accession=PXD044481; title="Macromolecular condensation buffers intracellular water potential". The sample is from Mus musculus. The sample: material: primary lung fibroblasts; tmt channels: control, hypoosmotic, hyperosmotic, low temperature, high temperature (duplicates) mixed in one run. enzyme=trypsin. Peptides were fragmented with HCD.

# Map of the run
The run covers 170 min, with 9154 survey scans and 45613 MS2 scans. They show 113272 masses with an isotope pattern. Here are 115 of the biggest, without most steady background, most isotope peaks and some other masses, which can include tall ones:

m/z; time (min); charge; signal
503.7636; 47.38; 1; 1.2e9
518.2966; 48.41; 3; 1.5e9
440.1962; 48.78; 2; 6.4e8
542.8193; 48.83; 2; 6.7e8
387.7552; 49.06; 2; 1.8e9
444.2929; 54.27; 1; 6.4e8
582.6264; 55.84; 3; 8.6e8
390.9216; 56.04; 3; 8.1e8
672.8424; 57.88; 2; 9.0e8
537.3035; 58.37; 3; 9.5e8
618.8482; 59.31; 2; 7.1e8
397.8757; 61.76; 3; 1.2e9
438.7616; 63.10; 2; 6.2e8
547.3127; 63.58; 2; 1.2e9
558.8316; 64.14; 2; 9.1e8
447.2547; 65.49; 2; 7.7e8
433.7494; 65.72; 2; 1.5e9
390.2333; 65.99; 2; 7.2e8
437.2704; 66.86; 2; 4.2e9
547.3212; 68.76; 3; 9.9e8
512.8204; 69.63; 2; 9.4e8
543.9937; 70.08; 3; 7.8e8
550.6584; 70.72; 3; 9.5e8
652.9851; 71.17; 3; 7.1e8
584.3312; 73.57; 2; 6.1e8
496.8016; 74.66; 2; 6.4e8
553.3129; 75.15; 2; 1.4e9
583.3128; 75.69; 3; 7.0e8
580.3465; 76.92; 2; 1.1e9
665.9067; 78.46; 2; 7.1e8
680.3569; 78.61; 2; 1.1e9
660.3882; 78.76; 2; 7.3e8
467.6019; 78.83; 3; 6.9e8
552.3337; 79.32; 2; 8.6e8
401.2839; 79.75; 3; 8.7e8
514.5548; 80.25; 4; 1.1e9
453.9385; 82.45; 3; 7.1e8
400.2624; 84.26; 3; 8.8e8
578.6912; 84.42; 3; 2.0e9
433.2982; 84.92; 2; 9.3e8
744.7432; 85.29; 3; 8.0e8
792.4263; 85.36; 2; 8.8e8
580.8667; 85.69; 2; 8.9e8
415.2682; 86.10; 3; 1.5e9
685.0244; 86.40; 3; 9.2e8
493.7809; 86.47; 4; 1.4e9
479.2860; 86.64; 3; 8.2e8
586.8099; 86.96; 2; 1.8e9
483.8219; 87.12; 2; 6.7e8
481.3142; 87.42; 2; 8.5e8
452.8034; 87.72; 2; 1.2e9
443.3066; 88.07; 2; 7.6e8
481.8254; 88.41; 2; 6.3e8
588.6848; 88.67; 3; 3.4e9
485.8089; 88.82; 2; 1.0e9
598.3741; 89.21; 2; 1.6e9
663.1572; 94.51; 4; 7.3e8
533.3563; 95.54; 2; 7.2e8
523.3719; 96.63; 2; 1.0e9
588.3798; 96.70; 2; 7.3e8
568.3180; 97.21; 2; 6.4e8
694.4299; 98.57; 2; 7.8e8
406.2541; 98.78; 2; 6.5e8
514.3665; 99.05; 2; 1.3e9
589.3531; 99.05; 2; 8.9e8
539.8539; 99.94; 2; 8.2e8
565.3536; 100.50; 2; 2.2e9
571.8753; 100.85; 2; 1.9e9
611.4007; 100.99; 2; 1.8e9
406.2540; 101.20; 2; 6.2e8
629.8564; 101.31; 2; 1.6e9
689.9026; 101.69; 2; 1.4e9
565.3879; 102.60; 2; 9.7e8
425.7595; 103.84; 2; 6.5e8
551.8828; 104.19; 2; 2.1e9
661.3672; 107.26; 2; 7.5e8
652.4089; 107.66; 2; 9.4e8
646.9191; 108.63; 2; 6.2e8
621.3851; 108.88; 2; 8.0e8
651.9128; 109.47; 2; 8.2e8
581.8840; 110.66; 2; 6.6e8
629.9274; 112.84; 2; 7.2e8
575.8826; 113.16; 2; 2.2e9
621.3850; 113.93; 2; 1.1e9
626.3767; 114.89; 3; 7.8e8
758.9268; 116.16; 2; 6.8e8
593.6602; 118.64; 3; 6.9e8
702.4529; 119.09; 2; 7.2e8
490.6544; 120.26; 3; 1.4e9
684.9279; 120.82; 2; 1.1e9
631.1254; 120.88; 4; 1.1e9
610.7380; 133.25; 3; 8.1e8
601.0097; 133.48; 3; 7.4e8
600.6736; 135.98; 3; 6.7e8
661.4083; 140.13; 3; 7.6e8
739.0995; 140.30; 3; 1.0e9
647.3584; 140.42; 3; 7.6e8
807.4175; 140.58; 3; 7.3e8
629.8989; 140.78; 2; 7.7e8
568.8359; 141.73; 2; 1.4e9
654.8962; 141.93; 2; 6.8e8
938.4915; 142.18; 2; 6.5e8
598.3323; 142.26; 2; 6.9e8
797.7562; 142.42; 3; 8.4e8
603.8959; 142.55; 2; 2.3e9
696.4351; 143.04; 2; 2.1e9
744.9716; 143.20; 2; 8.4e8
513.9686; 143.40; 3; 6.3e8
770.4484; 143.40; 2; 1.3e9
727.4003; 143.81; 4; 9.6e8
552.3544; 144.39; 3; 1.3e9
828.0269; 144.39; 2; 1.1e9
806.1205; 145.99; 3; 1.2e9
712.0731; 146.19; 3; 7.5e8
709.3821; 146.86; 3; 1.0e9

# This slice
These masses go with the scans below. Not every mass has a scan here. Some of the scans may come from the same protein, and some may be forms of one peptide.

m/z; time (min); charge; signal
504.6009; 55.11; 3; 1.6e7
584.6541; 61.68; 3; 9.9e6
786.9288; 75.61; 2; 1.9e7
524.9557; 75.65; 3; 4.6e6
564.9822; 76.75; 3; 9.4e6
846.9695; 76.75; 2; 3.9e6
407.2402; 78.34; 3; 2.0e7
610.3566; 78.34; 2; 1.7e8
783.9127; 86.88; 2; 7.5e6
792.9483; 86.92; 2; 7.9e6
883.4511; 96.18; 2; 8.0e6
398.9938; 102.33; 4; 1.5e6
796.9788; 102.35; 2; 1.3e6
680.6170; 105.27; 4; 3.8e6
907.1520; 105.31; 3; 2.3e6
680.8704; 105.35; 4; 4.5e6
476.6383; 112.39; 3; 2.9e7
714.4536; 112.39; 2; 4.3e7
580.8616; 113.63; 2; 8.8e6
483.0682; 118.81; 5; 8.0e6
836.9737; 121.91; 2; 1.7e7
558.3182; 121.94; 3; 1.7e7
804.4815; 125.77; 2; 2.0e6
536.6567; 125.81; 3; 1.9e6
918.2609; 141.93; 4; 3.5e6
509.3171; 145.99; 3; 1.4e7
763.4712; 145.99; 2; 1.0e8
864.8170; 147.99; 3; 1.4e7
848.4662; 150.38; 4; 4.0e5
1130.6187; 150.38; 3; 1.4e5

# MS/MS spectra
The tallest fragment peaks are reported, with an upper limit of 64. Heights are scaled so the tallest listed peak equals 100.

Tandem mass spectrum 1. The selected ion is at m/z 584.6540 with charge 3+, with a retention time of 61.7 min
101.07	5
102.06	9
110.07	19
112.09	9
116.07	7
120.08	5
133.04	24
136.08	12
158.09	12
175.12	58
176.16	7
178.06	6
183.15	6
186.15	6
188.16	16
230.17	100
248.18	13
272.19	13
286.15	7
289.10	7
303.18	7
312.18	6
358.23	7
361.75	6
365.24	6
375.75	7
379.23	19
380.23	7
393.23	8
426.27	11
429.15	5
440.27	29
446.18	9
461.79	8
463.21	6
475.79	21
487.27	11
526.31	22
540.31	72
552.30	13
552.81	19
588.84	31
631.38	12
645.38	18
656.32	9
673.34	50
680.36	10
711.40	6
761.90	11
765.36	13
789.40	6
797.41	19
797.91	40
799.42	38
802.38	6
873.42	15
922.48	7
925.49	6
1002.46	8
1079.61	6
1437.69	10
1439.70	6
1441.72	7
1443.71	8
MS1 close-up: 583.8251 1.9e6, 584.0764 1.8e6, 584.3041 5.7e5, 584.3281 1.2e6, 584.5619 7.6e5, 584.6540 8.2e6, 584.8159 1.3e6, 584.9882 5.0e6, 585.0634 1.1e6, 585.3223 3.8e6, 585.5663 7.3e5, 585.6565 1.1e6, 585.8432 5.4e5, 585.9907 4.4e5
Sequences that fit:
* (tmt)-YK(tmt)EAEPLC(cam)QR	0.99
Protein: Kinesin light chain 4 (Klc4, Q9DBS5)
Peaks accounted for: {"175.12": "y1", "303.18": "y2", "463.21": "y3", "673.34": "y5", "802.38": "y6", "873.42": "y7", "1002.46": "y8", "680.36": "y9++", "393.23": "b1", "375.75": "b2++", "440.27": "b3++", "475.79": "b4++", "1079.61": "b5", "540.31": "b5++", "588.84": "b6++", "645.38": "b7++", "158.09": "y1-NH3", "286.15": "y2-NH3", "446.18": "y3-NH3", "656.32": "y5-NH3", "365.24": "a1", "289.10": "internal C(cam)Q", "101.07": "Q immonium", "102.06": "E immonium", "112.09": "R-NH3 immonium", "133.04": "C(cam) immonium", "136.08": "Y immonium", "230.17": "cleaved tag"}

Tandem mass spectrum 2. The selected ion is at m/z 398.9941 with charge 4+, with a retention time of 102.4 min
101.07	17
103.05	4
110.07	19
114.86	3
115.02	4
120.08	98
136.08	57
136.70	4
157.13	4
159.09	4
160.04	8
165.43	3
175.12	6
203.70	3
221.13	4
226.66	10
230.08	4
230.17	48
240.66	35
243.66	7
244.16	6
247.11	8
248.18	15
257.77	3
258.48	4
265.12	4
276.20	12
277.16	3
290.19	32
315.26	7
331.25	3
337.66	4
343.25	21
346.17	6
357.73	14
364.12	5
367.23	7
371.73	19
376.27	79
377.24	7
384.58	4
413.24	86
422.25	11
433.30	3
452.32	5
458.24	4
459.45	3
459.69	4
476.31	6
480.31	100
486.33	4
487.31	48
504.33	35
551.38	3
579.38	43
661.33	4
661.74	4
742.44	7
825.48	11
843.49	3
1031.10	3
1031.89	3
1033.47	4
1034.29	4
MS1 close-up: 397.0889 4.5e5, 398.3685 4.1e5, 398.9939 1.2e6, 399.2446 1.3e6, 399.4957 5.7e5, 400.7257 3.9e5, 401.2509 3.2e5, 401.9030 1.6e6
Sequences that fit:
* (tmt)-IHVYTFVQK(tmt)	0.99
Protein: Ectonucleoside triphosphate diphosphohydrolase 5 (Entpd5, Q9WUZ9)
Peaks accounted for: {"376.27": "y1", "504.33": "y2", "343.25": "b1", "480.31": "b2", "240.66": "b2++", "579.38": "b3", "290.19": "b3++", "742.44": "b4", "371.73": "b4++", "843.49": "b5", "422.25": "b5++", "486.33": "y2-H2O", "487.31": "y2-NH3", "244.16": "y2-NH3++", "367.23": "y4-NH3++", "825.48": "b5-H2O", "413.24": "b5-H2O++", "315.26": "a1", "452.32": "a2", "551.38": "a3", "247.11": "internal YT-H2O", "265.12": "internal YT", "101.07": "Q immonium", "110.07": "H immonium", "120.08": "F immonium", "136.08": "Y immonium", "230.17": "cleaved tag"}

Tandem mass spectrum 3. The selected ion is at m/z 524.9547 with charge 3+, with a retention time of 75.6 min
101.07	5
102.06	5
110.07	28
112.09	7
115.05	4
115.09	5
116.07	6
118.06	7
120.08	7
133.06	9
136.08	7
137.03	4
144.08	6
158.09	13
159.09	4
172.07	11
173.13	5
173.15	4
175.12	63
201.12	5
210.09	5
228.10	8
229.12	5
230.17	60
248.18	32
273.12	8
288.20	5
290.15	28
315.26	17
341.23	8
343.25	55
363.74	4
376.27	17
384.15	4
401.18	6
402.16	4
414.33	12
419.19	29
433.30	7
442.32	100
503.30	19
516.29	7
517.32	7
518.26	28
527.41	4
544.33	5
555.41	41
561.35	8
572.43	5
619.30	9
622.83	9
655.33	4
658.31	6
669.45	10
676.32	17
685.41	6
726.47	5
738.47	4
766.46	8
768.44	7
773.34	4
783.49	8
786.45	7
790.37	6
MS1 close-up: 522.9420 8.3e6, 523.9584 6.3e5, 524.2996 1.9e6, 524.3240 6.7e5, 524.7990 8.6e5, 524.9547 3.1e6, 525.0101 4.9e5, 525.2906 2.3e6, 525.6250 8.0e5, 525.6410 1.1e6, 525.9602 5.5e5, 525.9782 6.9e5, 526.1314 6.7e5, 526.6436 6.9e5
Sequences that fit:
* (tmt)-LVINGGNGTVEDR	0.99
Protein: CD44 antigen (Cd44, P15379)
Peaks accounted for: {"175.12": "y1", "290.15": "y2", "419.19": "y3", "518.26": "y4", "619.30": "y5", "676.32": "y6", "790.37": "y7", "343.25": "b1", "442.32": "b2", "555.41": "b3", "669.45": "b4", "726.47": "b5", "783.49": "b6", "158.09": "y1-NH3", "273.12": "y2-NH3", "401.18": "y3-H2O", "402.16": "y3-NH3", "658.31": "y6-H2O", "773.34": "y7-NH3", "766.46": "b6-NH3", "315.26": "a1", "414.33": "a2", "527.41": "a3", "115.05": "internal GG", "144.08": "internal NG-CO", "172.07": "internal NG", "173.13": "internal TV-CO", "201.12": "internal TV", "229.12": "internal VE", "102.06": "E immonium", "112.09": "R-NH3 immonium", "230.17": "cleaved tag"}

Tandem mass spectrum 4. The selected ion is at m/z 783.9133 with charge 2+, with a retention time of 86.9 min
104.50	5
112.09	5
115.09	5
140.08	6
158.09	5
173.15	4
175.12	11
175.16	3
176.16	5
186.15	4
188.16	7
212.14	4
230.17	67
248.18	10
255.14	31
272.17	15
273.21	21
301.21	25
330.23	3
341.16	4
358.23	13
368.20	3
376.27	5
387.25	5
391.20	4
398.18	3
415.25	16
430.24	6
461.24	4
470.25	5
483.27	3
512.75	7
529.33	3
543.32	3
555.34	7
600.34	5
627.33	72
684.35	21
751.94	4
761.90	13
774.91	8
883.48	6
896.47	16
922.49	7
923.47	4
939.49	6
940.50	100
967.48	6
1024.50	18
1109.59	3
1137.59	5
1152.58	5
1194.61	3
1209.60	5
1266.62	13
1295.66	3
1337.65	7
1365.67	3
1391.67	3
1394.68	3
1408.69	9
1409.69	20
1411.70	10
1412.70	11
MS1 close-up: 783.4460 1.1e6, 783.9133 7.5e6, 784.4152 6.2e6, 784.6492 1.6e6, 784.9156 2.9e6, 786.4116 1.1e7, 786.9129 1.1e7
Sequences that fit:
* (tmt)-AGGPDGPWGIGTPR	0.99
Protein: Rho guanine nucleotide exchange factor 40 (Arhgef40, Q3UPH7)
Peaks accounted for: {"175.12": "y1", "272.17": "y2", "430.24": "y4", "543.32": "y5", "600.34": "y6", "883.48": "y8", "940.50": "y9", "1152.58": "y11", "1209.60": "y12", "1266.62": "y13", "301.21": "b1", "358.23": "b2", "415.25": "b3", "627.33": "b5", "684.35": "b6", "967.48": "b8", "1024.50": "b9", "1137.59": "b10", "1194.61": "b11", "1295.66": "b12", "158.09": "y1-NH3", "255.14": "y2-NH3", "922.49": "y9-H2O", "923.47": "y9-NH3", "273.21": "a1", "330.23": "a2", "387.25": "a3", "939.49": "a8", "1109.59": "a10", "774.91": "precursor-H2O++", "341.16": "internal GPW", "398.18": "internal GPWG", "112.09": "R-NH3 immonium", "230.17": "cleaved tag"}

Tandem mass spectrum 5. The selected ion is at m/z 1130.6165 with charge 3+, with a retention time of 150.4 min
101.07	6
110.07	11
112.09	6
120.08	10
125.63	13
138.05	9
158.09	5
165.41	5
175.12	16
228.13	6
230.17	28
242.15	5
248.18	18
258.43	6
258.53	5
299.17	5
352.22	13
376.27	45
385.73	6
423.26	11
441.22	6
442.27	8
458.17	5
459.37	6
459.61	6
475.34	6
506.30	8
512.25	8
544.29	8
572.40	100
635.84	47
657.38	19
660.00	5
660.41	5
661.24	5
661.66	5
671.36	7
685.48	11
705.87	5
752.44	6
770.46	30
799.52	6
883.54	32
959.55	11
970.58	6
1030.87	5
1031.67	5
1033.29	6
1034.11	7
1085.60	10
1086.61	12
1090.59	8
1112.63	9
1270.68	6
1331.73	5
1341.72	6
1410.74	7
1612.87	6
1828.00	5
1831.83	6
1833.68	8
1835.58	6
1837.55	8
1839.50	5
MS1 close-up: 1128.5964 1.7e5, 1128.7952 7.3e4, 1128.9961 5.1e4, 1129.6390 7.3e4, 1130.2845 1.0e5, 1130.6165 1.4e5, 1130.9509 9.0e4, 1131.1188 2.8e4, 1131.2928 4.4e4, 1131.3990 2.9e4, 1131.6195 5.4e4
Sequences that fit:
* (tmt)-GEQILLSDNAASLAVQAFLQMC(cam)NLPVK(tmt) isolated at M+1	0.98
Protein: Metaxin-2 (Mtx2, O88441)
Peaks accounted for: {"376.27": "y1", "475.34": "y2", "572.40": "y3", "685.48": "y4", "799.52": "y5", "959.55": "y6", "1090.59": "y7", "1331.73": "y9", "544.29": "b3", "657.38": "b4", "770.46": "b5", "883.54": "b6", "970.58": "b7", "1085.60": "b8", "1270.68": "b10", "1341.72": "b11", "1612.87": "b14", "1410.74": "b12-H2O", "228.13": "internal VQ", "242.15": "internal QI", "299.17": "internal AVQ", "101.07": "Q immonium", "120.08": "F immonium", "230.17": "cleaved tag", "1086.61": "b8 13C"}

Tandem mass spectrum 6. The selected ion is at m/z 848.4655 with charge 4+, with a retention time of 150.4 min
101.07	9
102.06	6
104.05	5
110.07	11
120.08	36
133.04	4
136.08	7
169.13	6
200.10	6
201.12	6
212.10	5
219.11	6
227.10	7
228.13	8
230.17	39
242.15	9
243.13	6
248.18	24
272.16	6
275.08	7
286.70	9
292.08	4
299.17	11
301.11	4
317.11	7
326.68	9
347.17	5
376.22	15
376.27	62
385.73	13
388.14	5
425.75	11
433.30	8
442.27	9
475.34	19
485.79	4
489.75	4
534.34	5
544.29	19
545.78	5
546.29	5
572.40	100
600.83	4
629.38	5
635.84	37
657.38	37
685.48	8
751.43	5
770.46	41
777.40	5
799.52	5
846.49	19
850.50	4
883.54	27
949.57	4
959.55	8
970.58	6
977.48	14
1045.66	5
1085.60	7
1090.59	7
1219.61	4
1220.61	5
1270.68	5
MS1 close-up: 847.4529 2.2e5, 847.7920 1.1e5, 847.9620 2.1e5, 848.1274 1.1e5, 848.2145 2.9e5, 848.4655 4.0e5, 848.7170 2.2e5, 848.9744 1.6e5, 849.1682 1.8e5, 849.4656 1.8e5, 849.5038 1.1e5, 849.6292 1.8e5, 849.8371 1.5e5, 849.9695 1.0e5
Sequences that fit:
* (tmt)-GEQILLSDNAASLAVQAFLQMC(cam)NLPVK(tmt) isolated at M+2	0.98
Protein: Metaxin-2 (Mtx2, O88441)
Peaks accounted for: {"376.27": "y1", "475.34": "y2", "572.40": "y3", "286.70": "y3++", "685.48": "y4", "799.52": "y5", "959.55": "y6", "1090.59": "y7", "544.29": "b3", "657.38": "b4", "770.46": "b5", "883.54": "b6", "970.58": "b7", "1085.60": "b8", "1270.68": "b10", "629.38": "a4", "200.10": "internal QA", "201.12": "internal LS", "219.11": "internal AF", "228.13": "internal VQ", "242.15": "internal QI", "272.16": "internal ASL", "275.08": "internal C(cam)N", "292.08": "internal MC(cam)", "299.17": "internal AVQ", "301.11": "internal DNA", "317.11": "internal SDN", "347.17": "internal QAF", "388.14": "internal SDNA", "101.07": "Q immonium", "102.06": "E immonium", "104.05": "M immonium", "120.08": "F immonium", "133.04": "C(cam) immonium", "230.17": "cleaved tag"}

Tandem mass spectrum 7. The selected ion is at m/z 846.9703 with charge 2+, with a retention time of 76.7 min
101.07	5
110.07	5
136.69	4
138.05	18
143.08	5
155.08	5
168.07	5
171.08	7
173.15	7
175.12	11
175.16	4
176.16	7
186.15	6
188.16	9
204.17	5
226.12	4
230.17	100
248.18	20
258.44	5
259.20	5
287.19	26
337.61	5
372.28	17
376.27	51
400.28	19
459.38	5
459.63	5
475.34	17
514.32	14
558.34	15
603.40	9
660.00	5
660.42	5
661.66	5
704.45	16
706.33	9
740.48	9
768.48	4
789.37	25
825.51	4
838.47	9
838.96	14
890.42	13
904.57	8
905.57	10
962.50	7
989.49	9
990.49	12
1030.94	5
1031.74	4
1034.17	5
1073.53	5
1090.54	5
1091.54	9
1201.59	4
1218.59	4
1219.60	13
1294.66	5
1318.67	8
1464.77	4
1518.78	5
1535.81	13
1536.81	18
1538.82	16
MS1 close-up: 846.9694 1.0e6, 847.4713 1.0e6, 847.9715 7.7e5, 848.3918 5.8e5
Sequences that fit:
* (tmt)-GLNC(cam)DTVTQVK(tmt)	0.99
Protein: Plexin-A1 (Plxna1, P70206)
Peaks accounted for: {"376.27": "y1", "475.34": "y2", "603.40": "y3", "704.45": "y4", "904.57": "y6", "287.19": "b1", "400.28": "b2", "514.32": "b3", "789.37": "b5", "890.42": "b6", "989.49": "b7", "1090.54": "b8", "1218.59": "b9", "259.20": "a1", "372.28": "a2", "101.07": "Q immonium", "230.17": "cleaved tag"}

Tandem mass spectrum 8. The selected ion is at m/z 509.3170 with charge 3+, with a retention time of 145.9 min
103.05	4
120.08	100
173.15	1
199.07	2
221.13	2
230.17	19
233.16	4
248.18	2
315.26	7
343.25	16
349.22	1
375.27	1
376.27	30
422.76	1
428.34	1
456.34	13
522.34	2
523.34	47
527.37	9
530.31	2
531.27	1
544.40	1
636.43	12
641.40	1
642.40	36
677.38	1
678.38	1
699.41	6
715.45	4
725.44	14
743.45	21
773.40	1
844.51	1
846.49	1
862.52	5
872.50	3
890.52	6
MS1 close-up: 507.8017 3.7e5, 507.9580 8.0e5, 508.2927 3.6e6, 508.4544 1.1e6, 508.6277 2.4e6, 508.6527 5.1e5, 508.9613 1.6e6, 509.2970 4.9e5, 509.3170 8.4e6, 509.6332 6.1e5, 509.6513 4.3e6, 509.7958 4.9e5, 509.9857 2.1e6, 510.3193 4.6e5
Sequences that fit:
* (tmt)-IIADTFLFK(tmt)	0.99
Protein: Isopentenyl-diphosphate Delta-isomerase 1 (Idi1, P58044)
Peaks accounted for: {"376.27": "y1", "523.34": "y2", "636.43": "y3", "343.25": "b1", "456.34": "b2", "527.37": "b3", "642.40": "b4", "743.45": "b5", "890.52": "b6", "725.44": "b5-H2O", "872.50": "b6-H2O", "315.26": "a1", "428.34": "a2", "715.45": "a5", "862.52": "a6", "120.08": "F immonium", "230.17": "cleaved tag"}

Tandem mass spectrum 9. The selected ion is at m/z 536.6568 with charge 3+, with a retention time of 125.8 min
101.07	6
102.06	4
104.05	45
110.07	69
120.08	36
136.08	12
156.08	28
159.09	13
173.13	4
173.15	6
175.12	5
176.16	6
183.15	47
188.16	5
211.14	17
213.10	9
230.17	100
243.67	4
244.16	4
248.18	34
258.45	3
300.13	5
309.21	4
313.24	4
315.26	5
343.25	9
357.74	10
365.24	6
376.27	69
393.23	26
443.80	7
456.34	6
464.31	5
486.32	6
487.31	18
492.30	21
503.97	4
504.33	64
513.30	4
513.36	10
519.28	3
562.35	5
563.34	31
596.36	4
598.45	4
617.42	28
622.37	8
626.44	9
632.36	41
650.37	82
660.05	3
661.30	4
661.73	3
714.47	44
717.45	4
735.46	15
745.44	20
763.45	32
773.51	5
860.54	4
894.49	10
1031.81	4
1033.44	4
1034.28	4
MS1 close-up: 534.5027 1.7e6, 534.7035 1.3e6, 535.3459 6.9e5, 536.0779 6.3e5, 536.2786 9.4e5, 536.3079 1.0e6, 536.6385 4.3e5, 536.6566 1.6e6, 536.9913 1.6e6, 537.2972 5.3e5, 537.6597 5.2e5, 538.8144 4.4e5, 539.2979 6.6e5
Sequences that fit:
* (tmt)-YVASLMPLQK(tmt)	0.99
Protein: Protein DENND6A (Dennd6a, Q8BH65)
Peaks accounted for: {"376.27": "y1", "504.33": "y2", "617.42": "y3", "309.21": "y3++", "714.47": "y4", "357.74": "y4++", "393.23": "b1", "492.30": "b2", "563.34": "b3", "650.37": "b4", "763.45": "b5", "894.49": "b6", "486.32": "y2-H2O", "487.31": "y2-NH3", "244.16": "y2-NH3++", "632.36": "b4-H2O", "745.44": "b5-H2O", "365.24": "a1", "464.31": "a2", "622.37": "a4", "735.46": "a5", "183.15": "internal PL-CO", "211.14": "internal PL", "101.07": "Q immonium", "104.05": "M immonium", "136.08": "Y immonium", "230.17": "cleaved tag"}

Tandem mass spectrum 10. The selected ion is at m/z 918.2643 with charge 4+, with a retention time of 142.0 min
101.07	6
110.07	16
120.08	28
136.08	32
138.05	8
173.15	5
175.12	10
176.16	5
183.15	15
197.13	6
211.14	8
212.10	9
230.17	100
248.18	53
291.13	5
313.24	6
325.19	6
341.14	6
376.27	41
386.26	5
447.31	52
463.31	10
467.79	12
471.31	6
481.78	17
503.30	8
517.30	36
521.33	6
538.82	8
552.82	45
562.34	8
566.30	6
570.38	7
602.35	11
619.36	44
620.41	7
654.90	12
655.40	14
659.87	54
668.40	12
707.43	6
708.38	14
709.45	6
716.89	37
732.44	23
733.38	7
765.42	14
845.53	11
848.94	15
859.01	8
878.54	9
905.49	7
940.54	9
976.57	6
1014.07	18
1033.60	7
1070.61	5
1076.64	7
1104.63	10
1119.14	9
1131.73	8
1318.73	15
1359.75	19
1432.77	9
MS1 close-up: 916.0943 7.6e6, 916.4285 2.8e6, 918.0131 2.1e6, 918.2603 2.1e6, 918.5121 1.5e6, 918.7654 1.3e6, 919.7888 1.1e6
Sequences that fit:
* (tmt)-RSLGVGYAAVDNPIFYK(tmt)PNTAMLLGDAK(tmt) isolated at M+1	0.99
Protein: NAD(P) transhydrogenase, mitochondrial (Nnt, Q61941)
Peaks accounted for: {"376.27": "y1", "447.31": "y2", "562.34": "y3", "619.36": "y4", "732.44": "y5", "845.53": "y6", "976.57": "y7", "1359.75": "y11", "859.01": "y12++", "940.54": "y13++", "1014.07": "y14++", "1070.61": "y15++", "1119.14": "y16++", "481.78": "b7++", "1033.60": "b8", "517.30": "b8++", "1104.63": "b9", "552.82": "b9++", "602.35": "b10++", "1318.73": "b11", "659.87": "b11++", "1432.77": "b12", "716.89": "b12++", "765.42": "b13++", "708.38": "b12-NH3++", "1076.64": "a9", "183.15": "internal PI-CO", "211.14": "internal PI", "212.10": "internal NP", "325.19": "internal NPI", "521.33": "internal YK(tmt)", "668.40": "internal FYK(tmt)", "878.54": "internal PIFYK(tmt)", "120.08": "F immonium", "136.08": "Y immonium", "230.17": "cleaved tag"}

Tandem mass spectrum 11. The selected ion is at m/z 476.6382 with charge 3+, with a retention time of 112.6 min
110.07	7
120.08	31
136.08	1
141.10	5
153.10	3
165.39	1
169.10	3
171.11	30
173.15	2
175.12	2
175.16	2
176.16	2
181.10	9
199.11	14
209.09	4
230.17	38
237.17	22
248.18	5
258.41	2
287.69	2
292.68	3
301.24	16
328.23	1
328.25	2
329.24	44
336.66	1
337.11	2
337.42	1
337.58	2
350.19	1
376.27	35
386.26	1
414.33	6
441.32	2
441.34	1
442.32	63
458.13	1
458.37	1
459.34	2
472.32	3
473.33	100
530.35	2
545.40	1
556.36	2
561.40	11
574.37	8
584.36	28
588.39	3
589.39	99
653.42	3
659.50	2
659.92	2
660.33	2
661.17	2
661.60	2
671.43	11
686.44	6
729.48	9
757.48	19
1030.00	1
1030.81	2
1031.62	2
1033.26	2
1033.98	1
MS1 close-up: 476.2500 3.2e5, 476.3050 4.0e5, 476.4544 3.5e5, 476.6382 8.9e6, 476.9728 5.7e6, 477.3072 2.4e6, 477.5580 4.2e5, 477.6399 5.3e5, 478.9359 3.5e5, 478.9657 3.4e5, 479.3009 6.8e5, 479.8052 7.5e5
Sequences that fit:
* (tmt)-VIFPAPTPK(tmt)	0.99
Protein: NAD(P) transhydrogenase, mitochondrial (Nnt, Q61941)
Peaks accounted for: {"376.27": "y1", "473.33": "y2", "237.17": "y2++", "574.37": "y3", "287.69": "y3++", "671.43": "y4", "329.24": "b1", "442.32": "b2", "589.39": "b3", "686.44": "b4", "757.48": "b5", "556.36": "y3-H2O", "653.42": "y4-H2O", "301.24": "a1", "414.33": "a2", "561.40": "a3", "729.48": "a5", "141.10": "internal PA-CO", "169.10": "internal PA", "171.11": "internal PT-CO", "181.10": "internal PT-H2O", "199.11": "internal PT", "120.08": "F immonium", "230.17": "cleaved tag"}

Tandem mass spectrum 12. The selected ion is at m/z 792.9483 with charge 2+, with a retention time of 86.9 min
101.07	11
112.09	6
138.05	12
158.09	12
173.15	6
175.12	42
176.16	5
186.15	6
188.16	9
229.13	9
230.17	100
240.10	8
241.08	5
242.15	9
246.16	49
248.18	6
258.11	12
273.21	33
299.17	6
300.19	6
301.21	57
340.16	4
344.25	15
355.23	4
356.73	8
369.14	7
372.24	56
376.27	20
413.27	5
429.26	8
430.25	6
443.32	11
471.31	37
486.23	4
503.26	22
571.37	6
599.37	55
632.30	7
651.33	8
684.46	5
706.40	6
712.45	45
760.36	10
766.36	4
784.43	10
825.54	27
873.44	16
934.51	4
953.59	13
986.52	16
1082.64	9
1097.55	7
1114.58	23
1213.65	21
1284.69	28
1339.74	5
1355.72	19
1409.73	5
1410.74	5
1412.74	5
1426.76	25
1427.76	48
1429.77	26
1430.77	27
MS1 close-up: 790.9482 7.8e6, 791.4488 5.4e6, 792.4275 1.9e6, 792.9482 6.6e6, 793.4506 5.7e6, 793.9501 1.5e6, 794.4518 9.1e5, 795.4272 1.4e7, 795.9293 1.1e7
Sequences that fit:
* (tmt)-AAVQLLQEQEAR	0.99
Protein: Rho guanine nucleotide exchange factor 40 (Arhgef40, Q3UPH7)
Peaks accounted for: {"175.12": "y1", "246.16": "y2", "503.26": "y4", "632.30": "y5", "760.36": "y6", "873.44": "y7", "986.52": "y8", "1114.58": "y9", "1213.65": "y10", "1284.69": "y11", "301.21": "b1", "372.24": "b2", "471.31": "b3", "599.37": "b4", "712.45": "b5", "825.54": "b6", "953.59": "b7", "1082.64": "b8", "1339.74": "b10", "158.09": "y1-NH3", "229.13": "y2-NH3", "486.23": "y4-NH3", "1097.55": "y9-NH3", "273.21": "a1", "344.25": "a2", "443.32": "a3", "571.37": "a4", "684.46": "a5", "784.43": "precursor-NH3++", "240.10": "internal QE-H2O", "242.15": "internal QL", "258.11": "internal QE", "299.17": "internal AVQ", "355.23": "internal QLL", "101.07": "Q immonium", "112.09": "R-NH3 immonium", "230.17": "cleaved tag"}

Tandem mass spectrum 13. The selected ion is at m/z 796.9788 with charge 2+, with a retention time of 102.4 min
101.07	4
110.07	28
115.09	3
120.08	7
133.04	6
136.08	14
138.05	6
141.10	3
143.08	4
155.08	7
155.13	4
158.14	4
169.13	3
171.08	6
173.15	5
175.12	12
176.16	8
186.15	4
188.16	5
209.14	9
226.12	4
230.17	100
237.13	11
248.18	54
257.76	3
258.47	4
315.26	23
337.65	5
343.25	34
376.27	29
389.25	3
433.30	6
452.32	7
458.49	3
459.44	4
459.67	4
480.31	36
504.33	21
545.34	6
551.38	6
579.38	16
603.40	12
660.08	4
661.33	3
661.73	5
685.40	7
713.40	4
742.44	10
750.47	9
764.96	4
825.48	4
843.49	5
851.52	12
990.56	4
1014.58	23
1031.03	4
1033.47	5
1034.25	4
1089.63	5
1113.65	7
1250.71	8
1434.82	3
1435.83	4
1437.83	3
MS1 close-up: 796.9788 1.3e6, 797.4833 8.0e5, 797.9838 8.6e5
Same neutral mass as scan 2, in a different charge state and at about the same time. Shared peaks include scan 2's b1, b2, b3, b4, b5, y1 and y2.
Sequences that fit:
* (tmt)-IHVYTFVQK(tmt)	0.99
Protein: Ectonucleoside triphosphate diphosphohydrolase 5 (Entpd5, Q9WUZ9)
Peaks accounted for: {"376.27": "y1", "504.33": "y2", "603.40": "y3", "750.47": "y4", "851.52": "y5", "1014.58": "y6", "1113.65": "y7", "1250.71": "y8", "343.25": "b1", "480.31": "b2", "579.38": "b3", "742.44": "b4", "843.49": "b5", "990.56": "b6", "1089.63": "b7", "825.48": "b5-H2O", "315.26": "a1", "452.32": "a2", "551.38": "a3", "209.14": "internal HV-CO", "237.13": "internal HV", "101.07": "Q immonium", "110.07": "H immonium", "120.08": "F immonium", "136.08": "Y immonium", "230.17": "cleaved tag"}

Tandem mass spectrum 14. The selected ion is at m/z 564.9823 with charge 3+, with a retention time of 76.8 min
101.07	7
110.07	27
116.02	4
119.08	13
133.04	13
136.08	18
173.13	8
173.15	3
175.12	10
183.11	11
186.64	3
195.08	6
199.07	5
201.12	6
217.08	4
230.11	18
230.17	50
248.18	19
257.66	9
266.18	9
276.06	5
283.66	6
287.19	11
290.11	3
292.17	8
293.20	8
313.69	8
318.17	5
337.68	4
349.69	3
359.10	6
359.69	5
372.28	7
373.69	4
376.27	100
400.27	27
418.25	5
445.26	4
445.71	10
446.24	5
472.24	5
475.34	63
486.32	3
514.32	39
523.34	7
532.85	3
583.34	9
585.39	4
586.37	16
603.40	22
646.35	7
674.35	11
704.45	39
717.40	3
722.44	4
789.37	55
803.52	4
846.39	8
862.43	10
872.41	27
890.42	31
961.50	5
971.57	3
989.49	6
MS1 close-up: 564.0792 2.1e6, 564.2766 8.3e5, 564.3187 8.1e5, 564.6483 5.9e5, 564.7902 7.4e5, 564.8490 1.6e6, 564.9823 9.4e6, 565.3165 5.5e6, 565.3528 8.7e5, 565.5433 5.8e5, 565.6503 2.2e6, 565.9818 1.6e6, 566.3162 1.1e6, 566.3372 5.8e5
Same neutral mass as scan 7, in a different charge state and at about the same time. The peaks in common include that scan's b3, b5, b6, b7, y1, y2, y3 and y4.
Sequences that fit:
* (tmt)-GLNC(cam)DTVTQVK(tmt)	0.99
Protein: Plexin-A1 (Plxna1, P70206)
Peaks accounted for: {"376.27": "y1", "475.34": "y2", "603.40": "y3", "704.45": "y4", "803.52": "y5", "287.19": "b1", "400.27": "b2", "514.32": "b3", "674.35": "b4", "789.37": "b5", "890.42": "b6", "989.49": "b7", "585.39": "y3-H2O", "586.37": "y3-NH3", "872.41": "b6-H2O", "372.28": "a2", "486.32": "a3", "646.35": "a4", "862.43": "a6", "961.50": "a7", "173.13": "internal TV-CO", "183.11": "internal TV-H2O", "199.07": "internal DT-H2O", "201.12": "internal TV", "217.08": "internal DT", "230.11": "internal TQ", "276.06": "internal C(cam)D", "101.07": "Q immonium", "133.04": "C(cam) immonium", "230.17": "cleaved tag"}

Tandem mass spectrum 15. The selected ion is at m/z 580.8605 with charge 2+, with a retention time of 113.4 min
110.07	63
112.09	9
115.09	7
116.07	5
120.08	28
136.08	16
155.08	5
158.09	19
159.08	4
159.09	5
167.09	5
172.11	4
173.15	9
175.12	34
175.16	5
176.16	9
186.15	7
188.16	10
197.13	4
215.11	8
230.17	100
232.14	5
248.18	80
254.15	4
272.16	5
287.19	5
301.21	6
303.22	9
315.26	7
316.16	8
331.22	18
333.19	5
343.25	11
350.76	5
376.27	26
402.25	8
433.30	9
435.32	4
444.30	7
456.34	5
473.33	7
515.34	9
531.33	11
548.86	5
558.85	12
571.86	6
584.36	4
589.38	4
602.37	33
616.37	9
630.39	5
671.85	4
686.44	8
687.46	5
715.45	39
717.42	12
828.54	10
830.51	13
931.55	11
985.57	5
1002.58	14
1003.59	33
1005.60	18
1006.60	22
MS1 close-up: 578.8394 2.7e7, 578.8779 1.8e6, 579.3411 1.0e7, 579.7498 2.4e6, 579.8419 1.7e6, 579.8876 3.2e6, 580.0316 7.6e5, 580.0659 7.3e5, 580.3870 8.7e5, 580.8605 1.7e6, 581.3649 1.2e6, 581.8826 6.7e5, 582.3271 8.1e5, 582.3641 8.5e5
Sequences that fit:
* (tmt)-TLSALLTGR	0.99
Protein: Rho guanine nucleotide exchange factor 40 (Arhgef40, Q3UPH7)
Peaks accounted for: {"175.12": "y1", "232.14": "y2", "333.19": "y3", "630.39": "y6", "717.42": "y7", "830.51": "y8", "331.22": "b1", "444.30": "b2", "531.33": "b3", "602.37": "b4", "715.45": "b5", "828.54": "b6", "158.09": "y1-NH3", "215.11": "y2-NH3", "316.16": "y3-NH3", "584.36": "b4-H2O", "303.22": "a1", "687.46": "a5", "571.86": "precursor-H2O++", "254.15": "internal LSA-H2O", "272.16": "internal LSA", "112.09": "R-NH3 immonium", "230.17": "cleaved tag"}

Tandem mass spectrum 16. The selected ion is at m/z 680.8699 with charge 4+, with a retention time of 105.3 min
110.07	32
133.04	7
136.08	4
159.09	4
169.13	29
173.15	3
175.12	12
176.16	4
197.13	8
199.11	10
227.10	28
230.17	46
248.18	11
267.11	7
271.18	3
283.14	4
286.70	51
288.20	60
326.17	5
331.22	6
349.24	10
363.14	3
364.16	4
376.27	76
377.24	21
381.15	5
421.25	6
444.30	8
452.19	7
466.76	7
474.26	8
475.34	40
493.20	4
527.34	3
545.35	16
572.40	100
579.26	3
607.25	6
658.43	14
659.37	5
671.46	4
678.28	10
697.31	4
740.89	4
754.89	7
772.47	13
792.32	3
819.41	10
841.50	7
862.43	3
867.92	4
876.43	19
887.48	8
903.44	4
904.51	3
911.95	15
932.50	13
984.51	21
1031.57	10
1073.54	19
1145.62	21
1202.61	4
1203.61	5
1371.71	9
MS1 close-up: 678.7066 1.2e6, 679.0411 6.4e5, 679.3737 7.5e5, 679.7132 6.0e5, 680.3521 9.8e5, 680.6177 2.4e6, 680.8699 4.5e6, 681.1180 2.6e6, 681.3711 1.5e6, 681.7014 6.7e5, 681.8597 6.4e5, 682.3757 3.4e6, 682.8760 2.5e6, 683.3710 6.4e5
Sequences that fit:
* (tmt)-TLTLNC(cam)VNPEHENAPEVPVK(tmt) isolated at M+1	0.99
Protein: Plexin-A1 (Plxna1, P70206)
Peaks accounted for: {"376.27": "y1", "475.34": "y2", "572.40": "y3", "286.70": "y3++", "671.46": "y4", "331.22": "b1", "444.30": "b2", "545.35": "b3", "658.43": "b4", "772.47": "b5", "932.50": "b6", "1031.57": "b7", "1145.62": "b8", "1371.71": "b10", "754.89": "b11++", "819.41": "b12++", "876.43": "b13++", "911.95": "b14++", "527.34": "b3-H2O", "867.92": "b13-NH3++", "903.44": "b14-NH3++", "904.51": "a6", "169.13": "internal VP-CO", "197.13": "internal VP", "199.11": "internal PE-CO", "227.10": "internal PE", "267.11": "internal EH", "283.14": "internal NAP", "326.17": "internal PEV", "363.14": "internal HEN-H2O", "364.16": "internal PEH", "381.15": "internal HEN", "452.19": "internal HENA", "493.20": "internal PEHE", "607.25": "internal PEHEN", "678.28": "internal PEHENA", "110.07": "H immonium", "133.04": "C(cam) immonium", "230.17": "cleaved tag"}

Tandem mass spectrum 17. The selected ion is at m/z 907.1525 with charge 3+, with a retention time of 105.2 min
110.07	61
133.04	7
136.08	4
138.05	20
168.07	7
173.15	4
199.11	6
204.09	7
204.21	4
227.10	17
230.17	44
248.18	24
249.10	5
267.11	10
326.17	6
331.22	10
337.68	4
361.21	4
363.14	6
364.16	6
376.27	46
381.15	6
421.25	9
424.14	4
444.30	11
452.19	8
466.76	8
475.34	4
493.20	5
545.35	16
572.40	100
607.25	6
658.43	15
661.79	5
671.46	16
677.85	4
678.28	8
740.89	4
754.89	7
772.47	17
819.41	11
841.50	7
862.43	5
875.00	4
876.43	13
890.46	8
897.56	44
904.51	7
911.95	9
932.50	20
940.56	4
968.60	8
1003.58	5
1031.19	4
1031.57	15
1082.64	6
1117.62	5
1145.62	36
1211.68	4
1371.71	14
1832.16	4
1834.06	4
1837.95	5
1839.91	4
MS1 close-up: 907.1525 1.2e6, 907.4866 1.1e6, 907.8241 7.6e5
Sequences that fit:
* (tmt)-TLTLNC(cam)VNPEHENAPEVPVK(tmt)	0.99
Protein: Plexin-A1 (Plxna1, P70206)
Peaks accounted for: {"376.27": "y1", "475.34": "y2", "572.40": "y3", "671.46": "y4", "897.56": "y6", "968.60": "y7", "1082.64": "y8", "1211.68": "y9", "331.22": "b1", "444.30": "b2", "545.35": "b3", "658.43": "b4", "772.47": "b5", "932.50": "b6", "1031.57": "b7", "1145.62": "b8", "1371.71": "b10", "754.89": "b11++", "819.41": "b12++", "876.43": "b13++", "911.95": "b14++", "904.51": "a6", "1003.58": "a7", "1117.62": "a8", "199.11": "internal PE-CO", "227.10": "internal PE", "249.10": "internal EH-H2O", "267.11": "internal EH", "326.17": "internal PEV", "363.14": "internal HEN-H2O", "364.16": "internal PEH", "381.15": "internal HEN", "452.19": "internal HENA", "493.20": "internal PEHE", "607.25": "internal PEHEN", "678.28": "internal PEHENA", "110.07": "H immonium", "133.04": "C(cam) immonium", "230.17": "cleaved tag"}

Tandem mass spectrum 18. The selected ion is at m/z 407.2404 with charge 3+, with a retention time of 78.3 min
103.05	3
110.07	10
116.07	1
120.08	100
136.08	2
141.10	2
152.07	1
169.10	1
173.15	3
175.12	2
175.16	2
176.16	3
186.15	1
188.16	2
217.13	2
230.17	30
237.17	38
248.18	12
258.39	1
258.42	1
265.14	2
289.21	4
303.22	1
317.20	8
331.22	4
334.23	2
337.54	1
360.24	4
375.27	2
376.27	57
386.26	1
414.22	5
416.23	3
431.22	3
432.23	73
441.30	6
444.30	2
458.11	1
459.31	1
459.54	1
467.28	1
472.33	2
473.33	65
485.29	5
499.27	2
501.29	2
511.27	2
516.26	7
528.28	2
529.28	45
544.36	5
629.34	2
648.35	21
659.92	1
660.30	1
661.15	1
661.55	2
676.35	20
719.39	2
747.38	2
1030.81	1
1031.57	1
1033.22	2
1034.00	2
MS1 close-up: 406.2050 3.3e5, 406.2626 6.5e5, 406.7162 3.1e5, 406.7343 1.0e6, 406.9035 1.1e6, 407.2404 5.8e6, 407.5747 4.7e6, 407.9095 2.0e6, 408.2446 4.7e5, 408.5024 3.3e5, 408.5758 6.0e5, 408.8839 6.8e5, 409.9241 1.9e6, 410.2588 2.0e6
Sequences that fit:
* (tmt)-SDPFAPK(tmt)	0.99
Protein: Thyroid hormone receptor-associated protein 3 (Thrap3, Q569Z6)
Peaks accounted for: {"376.27": "y1", "473.33": "y2", "237.17": "y2++", "544.36": "y3", "317.20": "b1", "432.23": "b2", "529.28": "b3", "676.35": "b4", "747.38": "b5", "414.22": "b2-H2O", "511.27": "b3-H2O", "289.21": "a1", "501.29": "a3", "648.35": "a4", "719.39": "a5", "141.10": "internal AP-CO", "169.10": "internal AP", "120.08": "F immonium", "230.17": "cleaved tag"}

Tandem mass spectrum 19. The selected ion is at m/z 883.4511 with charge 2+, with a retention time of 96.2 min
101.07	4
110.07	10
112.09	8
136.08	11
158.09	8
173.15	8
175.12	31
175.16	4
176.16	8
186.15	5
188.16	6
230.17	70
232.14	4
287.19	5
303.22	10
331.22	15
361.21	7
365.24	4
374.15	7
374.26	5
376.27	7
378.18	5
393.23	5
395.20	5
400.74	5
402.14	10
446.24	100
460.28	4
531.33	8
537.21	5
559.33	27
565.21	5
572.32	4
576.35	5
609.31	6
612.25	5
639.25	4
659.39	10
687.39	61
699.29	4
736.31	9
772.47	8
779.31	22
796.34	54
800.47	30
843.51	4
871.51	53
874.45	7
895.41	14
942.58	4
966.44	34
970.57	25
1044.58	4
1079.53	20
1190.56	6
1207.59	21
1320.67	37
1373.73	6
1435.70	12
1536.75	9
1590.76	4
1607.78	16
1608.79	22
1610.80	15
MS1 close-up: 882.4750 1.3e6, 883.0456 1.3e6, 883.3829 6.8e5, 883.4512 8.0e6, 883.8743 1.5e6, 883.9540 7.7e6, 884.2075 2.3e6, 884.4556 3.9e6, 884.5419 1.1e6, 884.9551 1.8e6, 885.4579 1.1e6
Sequences that fit:
* (tmt)-TDIQIAVPSGC(cam)YGR	0.90
Protein: Deoxyuridine 5'-triphosphate nucleotidohydrolase (Dut, Q9CQ43)
Peaks accounted for: {"175.12": "y1", "232.14": "y2", "395.20": "y3", "612.25": "y5", "699.29": "y6", "796.34": "y7", "895.41": "y8", "966.44": "y9", "1079.53": "y10", "1207.59": "y11", "1320.67": "y12", "1435.70": "y13", "331.22": "b1", "446.24": "b2", "559.33": "b3", "687.39": "b4", "800.47": "b5", "871.51": "b6", "970.57": "b7", "158.09": "y1-NH3", "378.18": "y3-NH3", "779.31": "y7-NH3", "1190.56": "y11-NH3", "303.22": "a1", "531.33": "a3", "659.39": "a4", "772.47": "a5", "843.51": "a6", "942.58": "a7", "874.45": "precursor-H2O++", "402.14": "internal PSGC(cam)", "565.21": "internal PSGC(cam)Y", "101.07": "Q immonium", "112.09": "R-NH3 immonium", "136.08": "Y immonium", "230.17": "cleaved tag"}

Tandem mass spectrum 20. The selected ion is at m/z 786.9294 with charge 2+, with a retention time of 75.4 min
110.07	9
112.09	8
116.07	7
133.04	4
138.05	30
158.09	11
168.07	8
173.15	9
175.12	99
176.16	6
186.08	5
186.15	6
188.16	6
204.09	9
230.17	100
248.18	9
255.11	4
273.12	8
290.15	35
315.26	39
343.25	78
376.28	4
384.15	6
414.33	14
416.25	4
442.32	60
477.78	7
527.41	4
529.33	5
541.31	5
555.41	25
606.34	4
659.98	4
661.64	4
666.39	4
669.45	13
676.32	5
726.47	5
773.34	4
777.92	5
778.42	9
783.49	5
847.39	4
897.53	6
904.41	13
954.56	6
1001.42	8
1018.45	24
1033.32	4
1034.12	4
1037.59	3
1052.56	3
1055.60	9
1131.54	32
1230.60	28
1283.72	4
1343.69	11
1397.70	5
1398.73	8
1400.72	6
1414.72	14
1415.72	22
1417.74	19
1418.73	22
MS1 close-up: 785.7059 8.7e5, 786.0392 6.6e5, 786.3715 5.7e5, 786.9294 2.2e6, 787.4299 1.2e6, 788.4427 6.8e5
Same neutral mass as scan 3, at another charge and at about the same time. Shared peaks include that scan's b2, b3, b4, b5, b6, y1, y2 and y6.
Sequences that fit:
* (tmt)-LVINGGNGTVEDR	0.99
Protein: CD44 antigen (Cd44, P15379)
Peaks accounted for: {"175.12": "y1", "290.15": "y2", "676.32": "y6", "847.39": "y8", "904.41": "y9", "1018.45": "y10", "1131.54": "y11", "1230.60": "y12", "343.25": "b1", "442.32": "b2", "555.41": "b3", "669.45": "b4", "726.47": "b5", "783.49": "b6", "897.53": "b7", "954.56": "b8", "1055.60": "b9", "1283.72": "b11", "1398.73": "b12", "158.09": "y1-NH3", "273.12": "y2-NH3", "773.34": "y7-NH3", "1001.42": "y10-NH3", "1037.59": "b9-H2O", "315.26": "a1", "414.33": "a2", "527.41": "a3", "777.92": "precursor-H2O++", "778.42": "precursor-NH3++", "112.09": "R-NH3 immonium", "230.17": "cleaved tag"}

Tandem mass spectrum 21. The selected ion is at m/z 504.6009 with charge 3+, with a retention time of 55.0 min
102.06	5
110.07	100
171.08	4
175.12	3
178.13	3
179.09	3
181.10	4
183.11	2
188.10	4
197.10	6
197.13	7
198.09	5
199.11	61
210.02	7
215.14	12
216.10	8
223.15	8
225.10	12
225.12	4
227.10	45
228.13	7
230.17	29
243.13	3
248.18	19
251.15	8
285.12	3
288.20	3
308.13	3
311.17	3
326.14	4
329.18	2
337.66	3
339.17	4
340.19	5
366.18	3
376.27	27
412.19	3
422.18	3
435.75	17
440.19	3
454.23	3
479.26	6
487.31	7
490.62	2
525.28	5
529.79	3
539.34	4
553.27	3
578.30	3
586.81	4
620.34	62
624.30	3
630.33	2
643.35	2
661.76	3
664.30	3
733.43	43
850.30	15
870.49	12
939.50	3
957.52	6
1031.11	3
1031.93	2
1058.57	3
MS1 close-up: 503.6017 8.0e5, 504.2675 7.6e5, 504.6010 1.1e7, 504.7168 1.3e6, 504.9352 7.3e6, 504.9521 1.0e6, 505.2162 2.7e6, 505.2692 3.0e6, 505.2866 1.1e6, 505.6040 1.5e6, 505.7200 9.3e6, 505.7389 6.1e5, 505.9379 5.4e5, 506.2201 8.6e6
Sequences that fit:
* PEINTSHLDEK(tmt)	0.99
Protein: Isopentenyl-diphosphate Delta-isomerase 1 (Idi1, P58044)
Peaks accounted for: {"376.27": "y1", "620.34": "y3", "733.43": "y4", "870.49": "y5", "435.75": "y5++", "957.52": "y6", "479.26": "y6++", "1058.57": "y7", "529.79": "y7++", "586.81": "y8++", "643.35": "y9++", "227.10": "b2", "340.19": "b3", "454.23": "b4", "487.31": "y2-H2O", "939.50": "y6-H2O", "578.30": "y8-NH3++", "624.30": "b6-H2O", "199.11": "a2", "188.10": "internal NT-CO", "197.10": "internal SH-CO", "198.09": "internal NT-H2O", "215.14": "internal EI-CO", "216.10": "internal NT", "223.15": "internal HL-CO", "225.10": "internal SH", "225.12": "internal EI-H2O", "228.13": "internal IN", "243.13": "internal EI", "251.15": "internal HL", "308.13": "internal TSH-H2O", "311.17": "internal INT-H2O", "326.14": "internal TSH", "329.18": "internal INT", "366.18": "internal HLD", "440.19": "internal NTSH", "102.06": "E immonium", "110.07": "H immonium", "230.17": "cleaved tag"}

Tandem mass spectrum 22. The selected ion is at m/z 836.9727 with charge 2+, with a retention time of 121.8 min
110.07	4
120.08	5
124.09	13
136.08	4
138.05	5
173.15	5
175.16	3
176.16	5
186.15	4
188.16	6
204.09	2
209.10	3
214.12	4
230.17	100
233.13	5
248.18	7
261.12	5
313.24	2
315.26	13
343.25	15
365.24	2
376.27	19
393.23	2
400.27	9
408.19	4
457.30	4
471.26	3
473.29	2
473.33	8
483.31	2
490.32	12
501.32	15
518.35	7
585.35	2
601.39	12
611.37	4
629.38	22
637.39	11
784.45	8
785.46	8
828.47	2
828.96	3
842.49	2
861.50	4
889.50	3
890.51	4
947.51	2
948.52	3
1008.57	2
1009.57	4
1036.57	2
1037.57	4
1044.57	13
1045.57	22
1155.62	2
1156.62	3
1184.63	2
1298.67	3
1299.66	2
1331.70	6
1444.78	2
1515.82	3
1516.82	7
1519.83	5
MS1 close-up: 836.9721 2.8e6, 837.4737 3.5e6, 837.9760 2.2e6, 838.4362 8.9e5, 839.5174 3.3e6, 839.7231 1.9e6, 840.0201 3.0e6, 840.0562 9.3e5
Sequences that fit:
* (tmt)-LGTQPYFFNK(tmt)	0.99
Protein: Metaxin-2 (Mtx2, O88441)
Peaks accounted for: {"376.27": "y1", "490.32": "y2", "637.39": "y3", "784.45": "y4", "947.51": "y5", "1044.57": "y6", "343.25": "b1", "400.27": "b2", "501.32": "b3", "629.38": "b4", "889.50": "b6", "1036.57": "b7", "473.29": "y2-NH3", "483.31": "b3-H2O", "611.37": "b4-H2O", "315.26": "a1", "473.33": "a3", "601.39": "a4", "861.50": "a6", "1008.57": "a7", "408.19": "internal PYF", "120.08": "F immonium", "136.08": "Y immonium", "230.17": "cleaved tag", "785.46": "y4 13C", "890.51": "b6 13C"}

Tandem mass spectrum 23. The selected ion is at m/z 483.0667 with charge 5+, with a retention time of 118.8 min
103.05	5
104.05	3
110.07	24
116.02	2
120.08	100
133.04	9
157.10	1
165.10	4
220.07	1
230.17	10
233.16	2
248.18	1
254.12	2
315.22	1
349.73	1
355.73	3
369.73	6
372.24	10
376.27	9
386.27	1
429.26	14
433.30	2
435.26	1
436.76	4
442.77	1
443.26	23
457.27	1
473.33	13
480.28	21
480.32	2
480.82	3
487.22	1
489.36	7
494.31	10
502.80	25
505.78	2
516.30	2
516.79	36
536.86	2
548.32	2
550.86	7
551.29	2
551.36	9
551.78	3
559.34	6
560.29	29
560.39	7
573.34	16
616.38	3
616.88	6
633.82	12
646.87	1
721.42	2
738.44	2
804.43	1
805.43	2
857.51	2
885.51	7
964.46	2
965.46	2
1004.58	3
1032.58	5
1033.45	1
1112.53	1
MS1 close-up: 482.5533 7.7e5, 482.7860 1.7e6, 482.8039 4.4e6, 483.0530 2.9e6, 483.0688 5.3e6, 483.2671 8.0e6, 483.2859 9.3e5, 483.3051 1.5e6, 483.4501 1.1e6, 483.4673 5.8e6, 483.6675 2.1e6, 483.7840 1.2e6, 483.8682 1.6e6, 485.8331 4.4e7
Sequences that fit:
* (tmt)-RPPSAFFLFC(cam)SENRPK(tmt)	0.99
Protein: High mobility group protein B2 (Hmgb2, P30681)
Peaks accounted for: {"376.27": "y1", "473.33": "y2", "315.22": "y3++", "372.24": "y4++", "436.76": "y5++", "480.28": "y6++", "560.29": "y7++", "633.82": "y8++", "386.27": "b1", "738.44": "b5", "369.73": "b5++", "885.51": "b6", "443.26": "b6++", "1032.58": "b7", "516.79": "b7++", "573.34": "b8++", "646.87": "b9++", "551.78": "y7-NH3++", "721.42": "b5-NH3", "857.51": "a6", "1004.58": "a7", "487.22": "internal SENR", "120.08": "F immonium", "133.04": "C(cam) immonium", "230.17": "cleaved tag"}

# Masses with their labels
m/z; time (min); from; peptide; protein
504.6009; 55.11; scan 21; PEINTSHLDEK(tmt); Idi1
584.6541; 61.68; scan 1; (tmt)-YK(tmt)EAEPLC(cam)QR; Klc4
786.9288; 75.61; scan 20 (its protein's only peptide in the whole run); (tmt)-LVINGGNGTVEDR; Cd44 (rests on one peptide)
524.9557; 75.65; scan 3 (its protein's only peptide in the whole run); (tmt)-LVINGGNGTVEDR; Cd44 (rests on one peptide)
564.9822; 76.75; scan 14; (tmt)-GLNC(cam)DTVTQVK(tmt); Plxna1
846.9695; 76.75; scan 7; (tmt)-GLNC(cam)DTVTQVK(tmt); Plxna1
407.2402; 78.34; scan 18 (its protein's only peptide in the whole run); (tmt)-SDPFAPK(tmt); Thrap3 (rests on one peptide)
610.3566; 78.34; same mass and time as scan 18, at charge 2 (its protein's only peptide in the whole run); (tmt)-SDPFAPK(tmt); Thrap3 (rests on one peptide)
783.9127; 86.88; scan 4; (tmt)-AGGPDGPWGIGTPR; Arhgef40
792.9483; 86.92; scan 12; (tmt)-AAVQLLQEQEAR; Arhgef40
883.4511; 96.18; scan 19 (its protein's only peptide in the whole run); (tmt)-TDIQIAVPSGC(cam)YGR; Dut (rests on one peptide)
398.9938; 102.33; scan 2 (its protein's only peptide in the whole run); (tmt)-IHVYTFVQK(tmt); Entpd5 (rests on one peptide)
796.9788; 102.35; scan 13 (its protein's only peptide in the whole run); (tmt)-IHVYTFVQK(tmt); Entpd5 (rests on one peptide)
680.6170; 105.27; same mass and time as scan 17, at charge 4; (tmt)-TLTLNC(cam)VNPEHENAPEVPVK(tmt); Plxna1
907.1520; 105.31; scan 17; (tmt)-TLTLNC(cam)VNPEHENAPEVPVK(tmt); Plxna1
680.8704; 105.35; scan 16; (tmt)-TLTLNC(cam)VNPEHENAPEVPVK(tmt) isolated at M+1; Plxna1
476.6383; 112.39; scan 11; (tmt)-VIFPAPTPK(tmt); Nnt
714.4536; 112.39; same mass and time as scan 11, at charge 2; (tmt)-VIFPAPTPK(tmt); Nnt
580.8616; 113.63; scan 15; (tmt)-TLSALLTGR; Arhgef40
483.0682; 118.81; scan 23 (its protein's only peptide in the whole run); (tmt)-RPPSAFFLFC(cam)SENRPK(tmt); Hmgb2 (rests on one peptide)
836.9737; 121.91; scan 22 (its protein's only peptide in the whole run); (tmt)-LGTQPYFFNK(tmt); Mtx2 (rests on one peptide)
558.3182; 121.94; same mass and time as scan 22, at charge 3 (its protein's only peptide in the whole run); (tmt)-LGTQPYFFNK(tmt); Mtx2 (rests on one peptide)
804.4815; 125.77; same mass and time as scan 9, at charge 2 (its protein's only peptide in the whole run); (tmt)-YVASLMPLQK(tmt); Dennd6a (rests on one peptide)
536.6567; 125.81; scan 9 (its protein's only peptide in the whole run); (tmt)-YVASLMPLQK(tmt); Dennd6a (rests on one peptide)
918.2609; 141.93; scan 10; (tmt)-RSLGVGYAAVDNPIFYK(tmt)PNTAMLLGDAK(tmt) isolated at M+1; Nnt
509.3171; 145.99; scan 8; (tmt)-IIADTFLFK(tmt); Idi1
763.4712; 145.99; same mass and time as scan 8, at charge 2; (tmt)-IIADTFLFK(tmt); Idi1
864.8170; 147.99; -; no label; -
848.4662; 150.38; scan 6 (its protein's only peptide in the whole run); (tmt)-GEQILLSDNAASLAVQAFLQMC(cam)NLPVK(tmt) isolated at M+2; Mtx2 (rests on one peptide)
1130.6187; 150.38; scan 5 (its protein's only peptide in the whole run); (tmt)-GEQILLSDNAASLAVQAFLQMC(cam)NLPVK(tmt) isolated at M+1; Mtx2 (rests on one peptide)

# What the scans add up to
- Scans 4, 12 and 15: 3 peptides of Rho guanine nucleotide exchange factor 40 (Arhgef40, Q3UPH7). These scans cover residues 1061-1074, 1236-1247 and 1404-1412 of its 1517 residues.
- Scans 5, 6 and 22: 2 peptides of Metaxin-2 (Mtx2, O88441). These scans cover residues 30-56 and 197-206 of its 263 residues.
- Scans 7, 14, 16 and 17: 2 peptides of Plexin-A1 (Plxna1, P70206). These scans cover residues 1500-1530 of its 1894 residues.
- Scans 8 and 21: 2 peptides of Isopentenyl-diphosphate Delta-isomerase 1 (Idi1, P58044). These scans cover residues 2-12 and 199-207 of its 227 residues.
- Scans 10 and 11: 2 peptides of NAD(P) transhydrogenase, mitochondrial (Nnt, Q61941). These scans cover residues 434-442 and 1043-1070 of its 1086 residues.